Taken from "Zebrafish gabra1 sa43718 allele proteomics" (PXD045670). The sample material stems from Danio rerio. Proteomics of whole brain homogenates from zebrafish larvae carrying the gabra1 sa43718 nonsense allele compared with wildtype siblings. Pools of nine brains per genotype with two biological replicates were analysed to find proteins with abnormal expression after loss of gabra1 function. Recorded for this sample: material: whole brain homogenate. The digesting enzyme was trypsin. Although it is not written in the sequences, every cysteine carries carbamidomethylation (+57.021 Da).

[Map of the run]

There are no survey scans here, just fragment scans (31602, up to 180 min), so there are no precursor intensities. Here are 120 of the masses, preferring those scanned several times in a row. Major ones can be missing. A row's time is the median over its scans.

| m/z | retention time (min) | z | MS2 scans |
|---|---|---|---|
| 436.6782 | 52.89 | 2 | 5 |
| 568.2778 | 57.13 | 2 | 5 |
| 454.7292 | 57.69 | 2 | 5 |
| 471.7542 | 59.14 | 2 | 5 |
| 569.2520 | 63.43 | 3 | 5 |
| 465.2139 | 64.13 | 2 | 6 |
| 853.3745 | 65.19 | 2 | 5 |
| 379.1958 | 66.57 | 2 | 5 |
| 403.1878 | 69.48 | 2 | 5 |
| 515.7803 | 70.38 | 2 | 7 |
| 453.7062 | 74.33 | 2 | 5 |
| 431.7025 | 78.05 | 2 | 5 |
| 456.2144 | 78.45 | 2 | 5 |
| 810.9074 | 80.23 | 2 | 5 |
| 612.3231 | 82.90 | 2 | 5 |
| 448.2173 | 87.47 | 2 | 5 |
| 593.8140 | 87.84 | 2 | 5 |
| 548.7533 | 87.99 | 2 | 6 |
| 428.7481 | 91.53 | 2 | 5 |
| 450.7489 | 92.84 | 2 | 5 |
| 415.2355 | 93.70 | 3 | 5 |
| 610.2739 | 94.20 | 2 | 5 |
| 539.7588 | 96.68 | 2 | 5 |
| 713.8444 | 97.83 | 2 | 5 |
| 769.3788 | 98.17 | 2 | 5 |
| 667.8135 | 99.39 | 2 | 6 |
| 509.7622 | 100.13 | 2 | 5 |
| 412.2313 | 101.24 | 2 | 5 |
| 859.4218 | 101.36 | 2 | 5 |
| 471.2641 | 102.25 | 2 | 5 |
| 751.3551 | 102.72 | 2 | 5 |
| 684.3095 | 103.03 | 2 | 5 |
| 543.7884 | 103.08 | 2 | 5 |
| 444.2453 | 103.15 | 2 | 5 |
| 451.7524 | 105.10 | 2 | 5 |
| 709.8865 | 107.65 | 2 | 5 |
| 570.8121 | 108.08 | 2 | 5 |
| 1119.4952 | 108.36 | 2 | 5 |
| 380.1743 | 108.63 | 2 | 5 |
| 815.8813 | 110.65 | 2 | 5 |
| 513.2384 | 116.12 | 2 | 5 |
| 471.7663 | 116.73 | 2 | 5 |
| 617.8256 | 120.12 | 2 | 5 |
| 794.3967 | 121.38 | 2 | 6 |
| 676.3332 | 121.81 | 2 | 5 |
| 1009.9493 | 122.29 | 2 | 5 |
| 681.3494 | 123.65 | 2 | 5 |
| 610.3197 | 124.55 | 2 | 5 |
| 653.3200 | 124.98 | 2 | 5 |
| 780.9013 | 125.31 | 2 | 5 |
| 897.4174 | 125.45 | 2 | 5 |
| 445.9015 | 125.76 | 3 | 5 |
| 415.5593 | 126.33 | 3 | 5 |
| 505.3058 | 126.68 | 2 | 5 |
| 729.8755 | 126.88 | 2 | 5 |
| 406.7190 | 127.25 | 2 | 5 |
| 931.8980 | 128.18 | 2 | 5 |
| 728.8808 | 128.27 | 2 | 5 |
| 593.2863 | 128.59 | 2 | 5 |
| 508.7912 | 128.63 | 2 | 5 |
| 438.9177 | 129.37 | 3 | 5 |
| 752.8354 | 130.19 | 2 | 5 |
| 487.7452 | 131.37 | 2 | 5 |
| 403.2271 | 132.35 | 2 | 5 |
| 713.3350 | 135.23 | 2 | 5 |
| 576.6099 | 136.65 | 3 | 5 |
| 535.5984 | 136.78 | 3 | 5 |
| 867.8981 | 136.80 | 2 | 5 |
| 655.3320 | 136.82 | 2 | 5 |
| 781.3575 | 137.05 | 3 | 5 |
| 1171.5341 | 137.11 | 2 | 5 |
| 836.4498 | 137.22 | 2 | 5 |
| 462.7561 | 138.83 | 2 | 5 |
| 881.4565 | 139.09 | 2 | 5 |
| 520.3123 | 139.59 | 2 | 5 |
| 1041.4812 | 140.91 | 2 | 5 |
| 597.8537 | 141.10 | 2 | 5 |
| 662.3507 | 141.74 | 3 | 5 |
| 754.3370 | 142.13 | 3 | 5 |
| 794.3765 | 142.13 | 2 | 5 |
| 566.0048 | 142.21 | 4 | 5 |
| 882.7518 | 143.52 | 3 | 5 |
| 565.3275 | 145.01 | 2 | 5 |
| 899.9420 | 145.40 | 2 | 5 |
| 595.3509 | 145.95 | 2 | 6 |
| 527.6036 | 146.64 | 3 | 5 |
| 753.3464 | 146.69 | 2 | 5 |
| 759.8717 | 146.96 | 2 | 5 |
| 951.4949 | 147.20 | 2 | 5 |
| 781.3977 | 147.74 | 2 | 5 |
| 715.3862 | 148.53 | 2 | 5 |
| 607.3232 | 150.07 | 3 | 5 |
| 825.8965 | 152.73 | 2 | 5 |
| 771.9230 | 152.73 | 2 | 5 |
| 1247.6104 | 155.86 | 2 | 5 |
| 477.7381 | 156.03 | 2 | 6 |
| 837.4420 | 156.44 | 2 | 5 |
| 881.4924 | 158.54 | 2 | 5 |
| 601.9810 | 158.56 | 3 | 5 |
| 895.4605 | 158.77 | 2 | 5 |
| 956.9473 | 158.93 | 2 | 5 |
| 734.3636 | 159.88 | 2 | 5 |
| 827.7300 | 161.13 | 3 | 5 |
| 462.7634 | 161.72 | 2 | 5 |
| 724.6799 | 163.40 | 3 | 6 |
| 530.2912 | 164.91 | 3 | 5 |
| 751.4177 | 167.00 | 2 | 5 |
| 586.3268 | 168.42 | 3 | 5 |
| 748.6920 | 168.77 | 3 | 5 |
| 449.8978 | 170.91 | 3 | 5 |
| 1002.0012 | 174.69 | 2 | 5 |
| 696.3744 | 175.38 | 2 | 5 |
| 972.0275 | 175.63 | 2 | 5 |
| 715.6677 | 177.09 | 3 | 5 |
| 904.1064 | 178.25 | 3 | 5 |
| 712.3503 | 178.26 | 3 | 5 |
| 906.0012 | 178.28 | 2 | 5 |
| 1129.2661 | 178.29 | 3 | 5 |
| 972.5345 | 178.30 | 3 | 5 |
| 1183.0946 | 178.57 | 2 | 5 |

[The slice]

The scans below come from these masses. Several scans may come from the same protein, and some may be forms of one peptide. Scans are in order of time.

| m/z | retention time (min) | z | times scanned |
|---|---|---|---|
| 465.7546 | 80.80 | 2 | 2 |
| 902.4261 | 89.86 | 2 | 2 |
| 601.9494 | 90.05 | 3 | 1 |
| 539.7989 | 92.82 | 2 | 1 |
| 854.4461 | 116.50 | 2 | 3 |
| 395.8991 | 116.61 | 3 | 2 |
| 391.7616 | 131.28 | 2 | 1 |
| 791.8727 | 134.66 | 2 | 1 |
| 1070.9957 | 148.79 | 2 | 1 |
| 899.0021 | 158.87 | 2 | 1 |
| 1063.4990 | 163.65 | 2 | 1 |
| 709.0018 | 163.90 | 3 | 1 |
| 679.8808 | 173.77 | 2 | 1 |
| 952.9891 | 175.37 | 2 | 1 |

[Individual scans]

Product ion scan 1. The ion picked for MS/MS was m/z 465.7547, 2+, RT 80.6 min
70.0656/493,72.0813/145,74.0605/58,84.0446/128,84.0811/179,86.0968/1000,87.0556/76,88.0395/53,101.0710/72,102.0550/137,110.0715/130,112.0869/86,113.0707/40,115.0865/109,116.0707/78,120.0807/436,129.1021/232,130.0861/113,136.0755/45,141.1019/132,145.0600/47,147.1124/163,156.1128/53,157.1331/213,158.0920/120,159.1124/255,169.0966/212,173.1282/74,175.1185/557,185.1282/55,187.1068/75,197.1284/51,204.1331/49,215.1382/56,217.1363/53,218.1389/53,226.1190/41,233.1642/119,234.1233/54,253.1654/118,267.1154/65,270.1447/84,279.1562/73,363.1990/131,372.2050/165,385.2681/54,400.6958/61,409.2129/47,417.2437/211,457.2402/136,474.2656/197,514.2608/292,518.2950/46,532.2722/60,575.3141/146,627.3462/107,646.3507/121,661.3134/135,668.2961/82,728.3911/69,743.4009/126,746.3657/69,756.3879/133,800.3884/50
Ion assignments: imm E-18 84.0446, imm L/I 86.0968, imm D 88.0395, imm E 102.0550, imm R-17 112.0869, y1-17 158.0920, y1 175.1185, b2-17 253.1654, y6-17^2+ 400.6958, y6^2+ 409.2129, y3 417.2437, precursor-17^2+ 457.2402, b4 514.2608, y4 532.2722, b5 627.3462, y5 661.3134, a6 728.3911, b6 756.3879, y6-17 800.3884
Possible sequences:
#1 LREDLER, high, 90%

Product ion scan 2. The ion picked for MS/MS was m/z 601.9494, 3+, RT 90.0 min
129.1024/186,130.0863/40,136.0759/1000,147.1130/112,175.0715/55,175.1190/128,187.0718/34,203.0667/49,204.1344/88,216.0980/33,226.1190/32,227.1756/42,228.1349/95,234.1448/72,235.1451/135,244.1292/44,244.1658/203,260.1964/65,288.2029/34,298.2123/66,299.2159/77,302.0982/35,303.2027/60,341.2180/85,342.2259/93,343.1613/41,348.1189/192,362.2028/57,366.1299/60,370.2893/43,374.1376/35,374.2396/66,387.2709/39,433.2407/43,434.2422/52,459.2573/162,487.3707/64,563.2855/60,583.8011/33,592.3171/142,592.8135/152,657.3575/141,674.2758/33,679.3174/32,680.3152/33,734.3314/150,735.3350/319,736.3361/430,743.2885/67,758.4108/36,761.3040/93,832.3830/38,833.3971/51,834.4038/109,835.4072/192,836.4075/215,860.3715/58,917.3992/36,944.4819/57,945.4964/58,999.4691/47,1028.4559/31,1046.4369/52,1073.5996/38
Ion assignments: y1-18 129.1024, y1-17 130.0863, y1 147.1130, y2 234.1448, y4 362.2028, y5 459.2573, y7 657.3575, b6 674.2758, y14-17^2+ 679.3174, b7-18 743.2885, y8 758.4108, b7 761.3040, a8 832.3830, b8 860.3715, b9 917.3992, y10 944.4819, b10 1046.4369
Possible sequences:
#1 TDRGDESVGETPTPGASK, very high, 99%

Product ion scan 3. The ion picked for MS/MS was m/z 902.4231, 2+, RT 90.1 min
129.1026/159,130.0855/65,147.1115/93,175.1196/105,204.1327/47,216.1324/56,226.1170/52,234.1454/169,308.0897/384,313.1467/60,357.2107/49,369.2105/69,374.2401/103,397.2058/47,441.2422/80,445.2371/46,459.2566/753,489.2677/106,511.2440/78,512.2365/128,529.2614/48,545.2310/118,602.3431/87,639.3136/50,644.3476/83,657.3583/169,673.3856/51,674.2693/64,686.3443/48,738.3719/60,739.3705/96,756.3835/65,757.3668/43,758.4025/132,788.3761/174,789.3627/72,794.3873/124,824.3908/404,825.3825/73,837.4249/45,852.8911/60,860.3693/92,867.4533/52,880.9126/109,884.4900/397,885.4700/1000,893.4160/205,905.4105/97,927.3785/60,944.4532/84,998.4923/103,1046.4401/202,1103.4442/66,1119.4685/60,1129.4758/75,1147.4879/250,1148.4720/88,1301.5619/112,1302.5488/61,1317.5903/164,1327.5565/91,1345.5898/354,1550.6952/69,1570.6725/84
The same neutral mass as scan 2, in a different charge state and at about the same time. Shared peaks include that scan's b6, b8, b10, y1, y2, y5, y7 and y8.
Ion assignments: y1-18 129.1026, y1-17 130.0855, y1 147.1115, y2-18 216.1324, int(PGA) 226.1170, y2 234.1454, int(TPTP) 397.2058, y5-18 441.2422, y5 459.2566, b5 545.2310, y7 657.3583, b6 674.2693, y8 758.4025, y16^2+ 794.3873, b8 860.3693, precursor-18^2+ 893.4160, y10 944.4532, b10 1046.4401, b11-18 1129.4758, b11 1147.4879, a13 1317.5903, b13-18 1327.5565, b13 1345.5898
Possible sequences:
#1 TDRGDESVGETPTPGASK, very high, 99%

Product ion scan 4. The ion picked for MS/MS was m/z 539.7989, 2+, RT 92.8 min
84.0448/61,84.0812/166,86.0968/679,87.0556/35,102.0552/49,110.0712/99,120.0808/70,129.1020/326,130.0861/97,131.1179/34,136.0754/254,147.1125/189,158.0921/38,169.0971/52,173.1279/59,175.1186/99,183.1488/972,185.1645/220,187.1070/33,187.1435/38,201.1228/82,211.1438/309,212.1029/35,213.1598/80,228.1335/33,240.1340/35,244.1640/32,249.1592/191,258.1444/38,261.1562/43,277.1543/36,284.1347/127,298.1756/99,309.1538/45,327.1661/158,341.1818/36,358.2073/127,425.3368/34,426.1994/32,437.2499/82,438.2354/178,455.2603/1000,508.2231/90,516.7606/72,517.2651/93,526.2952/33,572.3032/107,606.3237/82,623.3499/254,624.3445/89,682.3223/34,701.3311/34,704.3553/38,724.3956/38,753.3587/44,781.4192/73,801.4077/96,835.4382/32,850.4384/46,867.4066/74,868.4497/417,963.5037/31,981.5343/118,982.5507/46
Ion assignments: imm K-17 84.0812, imm L/I 86.0968, imm N 87.0556, y1-18 129.1020, y1-17 130.0861, y1 147.1125, int(PA) 169.0971, int(LS-28) 173.1279, a2 183.1488, int(LS) 201.1228, b2 211.1438, int(PN) 212.1029, int(LSG-18) 240.1340, int(LSG) 258.1444, y2 261.1562, b3 298.1756, int(PPN) 309.1538, int(GTPA) 327.1661, y3-17 341.1818, y3 358.2073, y4-18 437.2499, b5-18 438.2354, y4 455.2603, y5 526.2952, b7-18 606.3237, y6 623.3499, y7 724.3956, y8 781.4192, y9-18 850.4384, y9 868.4497, y10 981.5343
Possible sequences:
#1 PLSGTPAPPNK, very high, 99%

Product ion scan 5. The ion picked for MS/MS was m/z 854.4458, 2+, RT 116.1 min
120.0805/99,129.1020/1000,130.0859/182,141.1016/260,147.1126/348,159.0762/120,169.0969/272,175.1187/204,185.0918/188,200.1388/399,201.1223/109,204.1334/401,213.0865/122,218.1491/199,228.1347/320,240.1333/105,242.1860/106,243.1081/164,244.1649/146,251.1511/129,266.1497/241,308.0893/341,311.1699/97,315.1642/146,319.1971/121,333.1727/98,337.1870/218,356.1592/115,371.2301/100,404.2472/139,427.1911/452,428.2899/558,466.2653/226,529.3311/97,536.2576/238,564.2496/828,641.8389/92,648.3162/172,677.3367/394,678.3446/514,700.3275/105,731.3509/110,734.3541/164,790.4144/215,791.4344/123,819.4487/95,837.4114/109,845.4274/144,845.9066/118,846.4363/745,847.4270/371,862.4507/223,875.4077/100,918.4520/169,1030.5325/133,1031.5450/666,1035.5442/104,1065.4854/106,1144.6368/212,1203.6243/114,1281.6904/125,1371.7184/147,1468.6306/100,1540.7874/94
Ion assignments: imm F 120.0805, y1-18 129.1020, y1-17 130.0859, int(PA-28) 141.1016, y1 147.1126, int(PA) 169.0969, b2 185.0918, y2-18 200.1388, y2-17 201.1223, int(PD) 213.0865, y2 218.1491, int(AGN) 243.1081, int(HI) 251.1511, int(PAP) 266.1497, y3 319.1971, b4 356.1592, b5 427.1911, y4 466.2653, a6 536.2576, b6 564.2496, b7 677.3367, y6 678.3446, b8 734.3541, precursor-18^2+ 845.4274, y8 846.4363, b9 862.4507, b11 1030.5325, y10 1031.5450, y11 1144.6368, y12 1281.6904
Possible sequences:
#1 (ac)-AAGNAHIGKPAPDFTAK, very high, 99%

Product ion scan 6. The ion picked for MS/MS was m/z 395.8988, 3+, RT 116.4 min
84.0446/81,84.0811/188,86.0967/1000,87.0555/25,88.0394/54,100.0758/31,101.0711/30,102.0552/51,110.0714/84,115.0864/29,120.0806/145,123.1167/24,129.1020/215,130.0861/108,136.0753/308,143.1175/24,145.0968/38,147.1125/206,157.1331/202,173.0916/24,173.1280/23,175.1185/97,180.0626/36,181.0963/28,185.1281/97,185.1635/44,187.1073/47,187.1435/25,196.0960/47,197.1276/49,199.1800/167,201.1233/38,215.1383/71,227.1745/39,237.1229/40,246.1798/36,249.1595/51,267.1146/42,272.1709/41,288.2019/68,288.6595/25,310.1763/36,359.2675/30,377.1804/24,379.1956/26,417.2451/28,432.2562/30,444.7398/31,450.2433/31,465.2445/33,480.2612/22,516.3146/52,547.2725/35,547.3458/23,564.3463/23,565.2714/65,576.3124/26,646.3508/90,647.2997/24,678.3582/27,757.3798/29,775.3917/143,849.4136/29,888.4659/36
Ion assignments: imm E-18 84.0446, imm K-17 84.0811, imm L/I 86.0967, imm D 88.0394, imm E 102.0552, y1-18 129.1020, y1-17 130.0861, y1 147.1125, a2 199.1800, b2 227.1745, y6-18^2+ 379.1956, y3 432.2562, y7^2+ 444.7398, y8^2+ 480.2612, y5 646.3508, y6-18 757.3798, y6 775.3917, y7 888.4659
Possible sequences:
#1 ILAIEVDREK, very high, 99%

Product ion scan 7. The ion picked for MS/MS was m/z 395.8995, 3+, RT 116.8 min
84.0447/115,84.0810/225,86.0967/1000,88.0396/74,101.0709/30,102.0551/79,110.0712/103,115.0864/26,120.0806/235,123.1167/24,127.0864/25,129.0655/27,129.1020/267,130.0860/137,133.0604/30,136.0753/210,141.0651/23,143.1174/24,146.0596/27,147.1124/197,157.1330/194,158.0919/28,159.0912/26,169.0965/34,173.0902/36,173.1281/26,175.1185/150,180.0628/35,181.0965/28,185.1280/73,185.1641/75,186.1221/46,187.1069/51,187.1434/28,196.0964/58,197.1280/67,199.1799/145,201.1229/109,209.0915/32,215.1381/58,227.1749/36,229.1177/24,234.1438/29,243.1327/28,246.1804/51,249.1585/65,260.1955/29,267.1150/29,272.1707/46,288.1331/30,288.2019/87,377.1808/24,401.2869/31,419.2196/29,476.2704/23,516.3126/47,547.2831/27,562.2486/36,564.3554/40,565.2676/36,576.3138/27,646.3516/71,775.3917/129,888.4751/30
The same precursor as scan 6 and at about the same time. The peaks in common include that scan's b2, y1, y5, y6 and y7.
Ion assignments: imm E-18 84.0447, imm K-17 84.0810, imm L/I 86.0967, imm D 88.0396, imm E 102.0551, y1-18 129.1020, y1-17 130.0860, y1 147.1124, a2 199.1799, b2 227.1749, y4 547.2831, y5 646.3516, y6 775.3917, y7 888.4751
Possible sequences:
#1 ILAIEVDREK, very high, 99%

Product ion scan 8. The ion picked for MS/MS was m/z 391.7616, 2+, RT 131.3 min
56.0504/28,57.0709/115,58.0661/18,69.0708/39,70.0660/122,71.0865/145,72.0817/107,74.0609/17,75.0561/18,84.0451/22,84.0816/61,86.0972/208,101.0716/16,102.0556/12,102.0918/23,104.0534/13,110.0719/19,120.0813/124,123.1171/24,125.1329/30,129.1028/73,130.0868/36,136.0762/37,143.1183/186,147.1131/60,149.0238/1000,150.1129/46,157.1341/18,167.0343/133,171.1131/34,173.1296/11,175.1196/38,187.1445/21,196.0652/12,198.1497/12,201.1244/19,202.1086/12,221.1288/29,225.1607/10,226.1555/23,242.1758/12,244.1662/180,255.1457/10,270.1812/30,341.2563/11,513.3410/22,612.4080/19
Ion assignments: imm P 70.0660, imm V 72.0817, imm K-17 84.0816, imm L/I 86.0972, y1-18 129.1028, y1-17 130.0868, a2 143.1183, y1 147.1131, b2 171.1131, y2-18 226.1555, y2 244.1662, b3 270.1812, y5 513.3410, y6 612.4080
Possible sequences:
#1 GIVGLVPK, high, 95%

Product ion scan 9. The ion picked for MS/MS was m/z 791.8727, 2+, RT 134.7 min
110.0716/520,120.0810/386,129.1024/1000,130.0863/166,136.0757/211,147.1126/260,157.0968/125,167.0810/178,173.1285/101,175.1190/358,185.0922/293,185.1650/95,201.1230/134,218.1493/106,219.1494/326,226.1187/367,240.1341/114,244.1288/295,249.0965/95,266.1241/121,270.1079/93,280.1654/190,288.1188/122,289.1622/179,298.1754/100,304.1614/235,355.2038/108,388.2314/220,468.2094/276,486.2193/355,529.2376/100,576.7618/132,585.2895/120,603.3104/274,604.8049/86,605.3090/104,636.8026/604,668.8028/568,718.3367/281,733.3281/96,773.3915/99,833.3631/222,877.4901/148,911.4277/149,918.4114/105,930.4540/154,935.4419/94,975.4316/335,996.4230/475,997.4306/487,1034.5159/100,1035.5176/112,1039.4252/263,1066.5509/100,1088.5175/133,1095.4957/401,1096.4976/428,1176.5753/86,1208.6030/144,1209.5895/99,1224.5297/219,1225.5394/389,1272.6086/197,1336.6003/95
Ion assignments: imm F 120.0810, y1 175.1190, a2 219.1494, y3 289.1622, y4 388.2314, y11^2+ 576.7618, y13-64^2+ 636.8026, y13^2+ 668.8028, y14^2+ 718.3367, y7-64 733.3281, y9-64 918.4114, y10-64 975.4316, y10 1039.4252, y11-64 1088.5175, y13-64 1272.6086, y13 1336.6003
Possible sequences:
#1 FVPSLGGQM(ox)M(ox)DVGGR, very high, 99%

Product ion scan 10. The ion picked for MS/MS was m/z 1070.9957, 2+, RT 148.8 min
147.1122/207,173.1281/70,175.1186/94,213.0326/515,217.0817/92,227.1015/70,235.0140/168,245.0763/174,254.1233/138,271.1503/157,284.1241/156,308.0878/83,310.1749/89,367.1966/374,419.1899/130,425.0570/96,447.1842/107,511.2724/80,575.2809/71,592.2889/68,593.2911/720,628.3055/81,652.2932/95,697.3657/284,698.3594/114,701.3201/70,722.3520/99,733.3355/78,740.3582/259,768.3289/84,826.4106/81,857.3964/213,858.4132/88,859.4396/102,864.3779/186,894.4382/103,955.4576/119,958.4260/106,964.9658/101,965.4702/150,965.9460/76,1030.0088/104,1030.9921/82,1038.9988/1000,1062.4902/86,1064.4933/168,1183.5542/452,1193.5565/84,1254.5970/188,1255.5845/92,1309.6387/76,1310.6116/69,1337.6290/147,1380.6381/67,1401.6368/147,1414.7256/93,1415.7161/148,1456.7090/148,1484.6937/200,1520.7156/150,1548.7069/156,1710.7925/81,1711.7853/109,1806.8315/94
Ion assignments: y1 147.1122, b2-17 254.1233, b2 271.1503, int(PEG) 284.1241, y2 310.1749, y3 367.1966, int(PEGY) 447.1842, y5-18 575.2809, b10^2+ 592.2889, y5 593.2911, b6 697.3657, b12^2+ 701.3201, y6-18 722.3520, y6 740.3582, b7 826.4106, y8-64 894.4382, b8 955.4576, y8 958.4260, precursor-64^2+ 1038.9988, precursor-17^2+ 1062.4902, b10 1183.5542, b11 1254.5970, b12-64 1337.6290, y12-64 1380.6381, b12 1401.6368, b13-64 1484.6937, b13 1548.7069, b15-64 1710.7925, b15-64 isotope 1711.7853, y16-64 1806.8315
Possible sequences:
#1 NRPLTDEELDAM(ox)FPEGYK, very high, 99%

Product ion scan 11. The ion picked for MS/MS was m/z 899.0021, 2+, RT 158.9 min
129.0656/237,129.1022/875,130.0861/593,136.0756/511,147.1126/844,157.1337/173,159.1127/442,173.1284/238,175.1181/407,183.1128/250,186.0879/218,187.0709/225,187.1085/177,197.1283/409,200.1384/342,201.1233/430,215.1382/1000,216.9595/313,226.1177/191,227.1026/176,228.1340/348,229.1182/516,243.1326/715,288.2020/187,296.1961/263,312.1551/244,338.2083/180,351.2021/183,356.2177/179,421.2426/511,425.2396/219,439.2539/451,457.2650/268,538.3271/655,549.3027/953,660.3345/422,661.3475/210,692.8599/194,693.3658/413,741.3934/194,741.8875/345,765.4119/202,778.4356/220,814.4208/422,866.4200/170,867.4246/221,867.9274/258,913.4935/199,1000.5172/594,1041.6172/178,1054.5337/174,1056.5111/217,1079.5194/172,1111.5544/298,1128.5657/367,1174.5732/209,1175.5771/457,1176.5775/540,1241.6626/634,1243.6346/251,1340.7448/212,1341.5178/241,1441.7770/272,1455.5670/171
Ion assignments: y1-18 129.1022, y1-17 130.0861, y1 147.1126, int(SV-28) 159.1127, int(TV-28) 173.1284, int(TV-18) 183.1128, int(SV) 187.1085, int(TV) 201.1233, a2 215.1382, int(QP) 226.1177, b2 243.1326, b3-18 338.2083, y3 351.2021, b3 356.2177, b4-18 439.2539, b4 457.2650, b5-18 538.3271, y5 549.3027, y6-17 660.3345, y7 814.4208, y8 913.4935, y9 1000.5172, y10-17 1111.5544, y11 1241.6626, y13 1441.7770
Possible sequences:
#1 EILTVLQSVHQPTGFK, very high, 99%

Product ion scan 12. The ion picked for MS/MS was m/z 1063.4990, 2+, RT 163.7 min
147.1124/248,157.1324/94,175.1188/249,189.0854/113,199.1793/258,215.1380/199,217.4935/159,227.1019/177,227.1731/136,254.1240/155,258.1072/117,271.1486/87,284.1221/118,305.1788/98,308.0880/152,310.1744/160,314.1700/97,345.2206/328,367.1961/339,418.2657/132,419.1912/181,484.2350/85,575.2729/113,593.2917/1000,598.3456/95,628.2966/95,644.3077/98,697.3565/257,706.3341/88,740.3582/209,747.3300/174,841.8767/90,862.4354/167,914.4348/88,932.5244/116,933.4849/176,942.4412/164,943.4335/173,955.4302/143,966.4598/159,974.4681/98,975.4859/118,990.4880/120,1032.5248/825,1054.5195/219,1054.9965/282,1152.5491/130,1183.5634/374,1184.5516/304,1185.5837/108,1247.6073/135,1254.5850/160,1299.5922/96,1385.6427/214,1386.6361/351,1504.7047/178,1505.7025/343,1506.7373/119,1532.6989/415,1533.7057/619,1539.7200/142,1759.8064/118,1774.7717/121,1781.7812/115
Ion assignments: y1 147.1124, b2-17 254.1240, b2 271.1486, int(PEG) 284.1221, y2 310.1744, y3 367.1961, y5-18 575.2729, y5 593.2917, b6 697.3565, y6 740.3582, y8 942.4412, b8 955.4302, y10-18 1152.5491, b10 1183.5634, b11 1254.5850, y11 1299.5922, b12 1385.6427, b12 isotope 1386.6361, a13 1504.7047, a13 isotope 1505.7025, b13 1532.6989, b13 isotope 1533.7057
Possible sequences:
#1 NRPLTDEELDAMFPEGYK with an M+1 precursor, very high, 99%

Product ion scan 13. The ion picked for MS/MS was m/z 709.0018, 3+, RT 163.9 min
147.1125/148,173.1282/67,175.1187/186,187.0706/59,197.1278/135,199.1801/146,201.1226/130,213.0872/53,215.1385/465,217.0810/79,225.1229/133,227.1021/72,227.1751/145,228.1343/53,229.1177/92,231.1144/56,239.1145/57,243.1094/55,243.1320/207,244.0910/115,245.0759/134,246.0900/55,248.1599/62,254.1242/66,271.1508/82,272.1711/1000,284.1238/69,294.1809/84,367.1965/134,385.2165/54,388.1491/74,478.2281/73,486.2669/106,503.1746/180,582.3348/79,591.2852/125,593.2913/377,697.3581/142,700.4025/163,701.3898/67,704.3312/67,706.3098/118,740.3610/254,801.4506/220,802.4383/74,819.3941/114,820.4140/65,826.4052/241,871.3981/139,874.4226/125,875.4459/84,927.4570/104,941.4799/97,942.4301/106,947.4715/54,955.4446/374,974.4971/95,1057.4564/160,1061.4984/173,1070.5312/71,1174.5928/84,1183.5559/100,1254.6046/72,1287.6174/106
Compared with scan 10, the neutral mass is about 15.99 Da lighter. Shared peaks include scan 10's b7, b8, b10, b11, y1, y3, y5 and y6. Moved by the same mass: scan 10's y8 to 942.4301.
Ion assignments: y1 147.1125, b2-17 254.1242, b2 271.1508, int(PEG) 284.1238, y3 367.1965, b8^2+ 478.2281, b5 582.3348, y5 593.2913, b6 697.3581, y12-17^2+ 706.3098, y6 740.3610, b7 826.4052, y7 871.3981, a8 927.4570, y8 942.4301, b8 955.4446, y9 1057.4564, b10 1183.5559, b11 1254.6046
Possible sequences:
#1 NRPLTDEELDAMFPEGYK, very high, 99%

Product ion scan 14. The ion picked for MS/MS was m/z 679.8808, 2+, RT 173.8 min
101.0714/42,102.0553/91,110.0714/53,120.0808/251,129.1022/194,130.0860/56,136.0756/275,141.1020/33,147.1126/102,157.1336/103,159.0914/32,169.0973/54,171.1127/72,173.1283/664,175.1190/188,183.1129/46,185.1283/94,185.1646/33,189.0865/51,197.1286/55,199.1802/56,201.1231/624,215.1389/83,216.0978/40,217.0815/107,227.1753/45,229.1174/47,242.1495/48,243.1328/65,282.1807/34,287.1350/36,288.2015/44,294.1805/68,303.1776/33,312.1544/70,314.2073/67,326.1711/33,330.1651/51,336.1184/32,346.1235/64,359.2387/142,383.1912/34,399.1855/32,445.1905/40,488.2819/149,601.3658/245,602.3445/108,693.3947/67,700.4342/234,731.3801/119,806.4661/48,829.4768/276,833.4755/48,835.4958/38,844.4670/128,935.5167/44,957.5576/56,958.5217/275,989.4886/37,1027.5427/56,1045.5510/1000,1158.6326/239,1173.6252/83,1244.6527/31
Ion assignments: imm E 102.0553, a2 173.1283, y1 175.1190, b2-18 183.1129, int(SE-28) 189.0865, int(LI-28) 199.1802, b2 201.1231, int(LE-28) 215.1389, int(SE) 217.0815, int(LI) 227.1753, int(EV) 229.1174, int(LE) 243.1328, y2 288.2015, int(ISE-18) 312.1544, b3 314.2073, int(ISE) 330.1651, int(SEE) 346.1235, y3 359.2387, int(SEEV) 445.1905, y4 488.2819, y5 601.3658, y6 700.4342, y7 829.4768, y8 958.5217, y9-18 1027.5427, y9 1045.5510, y10 1158.6326
Possible sequences:
#1 SLISEEVLEALR, very high, 99%
Looks chimeric with: LASELLEWIQR [z=2] - b2 185.1283, y2 303.1776, y4 602.3445, y5 731.3801, y6 844.4670, y9 1173.6252

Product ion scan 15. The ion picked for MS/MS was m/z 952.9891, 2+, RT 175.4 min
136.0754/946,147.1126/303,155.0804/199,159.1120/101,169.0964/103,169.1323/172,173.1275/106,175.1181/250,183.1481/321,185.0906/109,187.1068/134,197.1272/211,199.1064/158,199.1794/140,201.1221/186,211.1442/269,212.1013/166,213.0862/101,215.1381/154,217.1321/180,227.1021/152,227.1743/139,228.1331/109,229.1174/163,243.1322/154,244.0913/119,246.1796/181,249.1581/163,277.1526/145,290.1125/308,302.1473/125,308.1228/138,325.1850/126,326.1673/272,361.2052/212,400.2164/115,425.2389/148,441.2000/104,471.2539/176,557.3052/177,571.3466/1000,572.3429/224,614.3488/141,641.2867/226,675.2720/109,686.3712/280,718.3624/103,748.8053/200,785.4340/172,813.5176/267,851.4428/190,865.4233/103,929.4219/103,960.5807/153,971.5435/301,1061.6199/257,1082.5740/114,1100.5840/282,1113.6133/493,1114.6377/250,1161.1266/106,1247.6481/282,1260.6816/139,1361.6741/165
Ion assignments: y1 147.1126, a2 215.1381, b2 243.1322, y2 246.1796, int(GPF) 302.1473, int(DPI) 326.1673, y3 361.2052, int(VDPI) 425.2389, int(DPID) 441.2000, y5 571.3466, b6-17 641.2867, y6 686.3712, y7 785.4340, y9 971.5435, y10-18 1082.5740, y10 1100.5840, y11 1247.6481, y12 1361.6741
Possible sequences:
#1 LEGPFNFESVVDPIDVK, very high, 99%

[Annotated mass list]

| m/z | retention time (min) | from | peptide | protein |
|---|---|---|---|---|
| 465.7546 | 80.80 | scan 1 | LREDLER | - |
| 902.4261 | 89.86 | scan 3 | TDRGDESVGETPTPGASK | sf3b1 |
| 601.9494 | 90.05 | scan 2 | TDRGDESVGETPTPGASK | sf3b1 |
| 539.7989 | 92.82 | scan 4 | PLSGTPAPPNK | myoz1a |
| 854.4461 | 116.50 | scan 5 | (ac)-AAGNAHIGKPAPDFTAK | prdx1 |
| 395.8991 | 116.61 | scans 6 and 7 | ILAIEVDREK | tsn |
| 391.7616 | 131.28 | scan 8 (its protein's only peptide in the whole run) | GIVGLVPK | nck2a (rests on one peptide) |
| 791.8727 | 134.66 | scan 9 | FVPSLGGQM(ox)M(ox)DVGGR | myoz1a |
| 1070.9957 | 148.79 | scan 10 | NRPLTDEELDAM(ox)FPEGYK | sf3b1 |
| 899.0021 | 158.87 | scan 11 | EILTVLQSVHQPTGFK | tsn |
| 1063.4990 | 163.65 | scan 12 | NRPLTDEELDAMFPEGYK with an M+1 precursor | sf3b1 |
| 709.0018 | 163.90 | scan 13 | NRPLTDEELDAMFPEGYK | sf3b1 |
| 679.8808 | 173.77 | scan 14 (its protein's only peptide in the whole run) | SLISEEVLEALR | rln3a (rests on one peptide) |
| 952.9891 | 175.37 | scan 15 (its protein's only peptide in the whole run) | LEGPFNFESVVDPIDVK | gpc4 (rests on one peptide) |

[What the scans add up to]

- Scans 2, 3, 10, 12 and 13: 2 peptides of Splicing factor 3B subunit 1 (sf3b1, F1QQZ1). These scans cover residues 327-344 and 407-424 of its 1315 residues.
- Scans 4 and 9: 2 peptides of Myozenin-1a (myoz1a, Q6P0T8). These scans cover residues 2-12 and 98-112 of its 319 residues.
- Scans 6, 7 and 11: 2 peptides of Translin (tsn, Q4V9N1). These scans cover residues 37-52 and 122-131 of its 227 residues.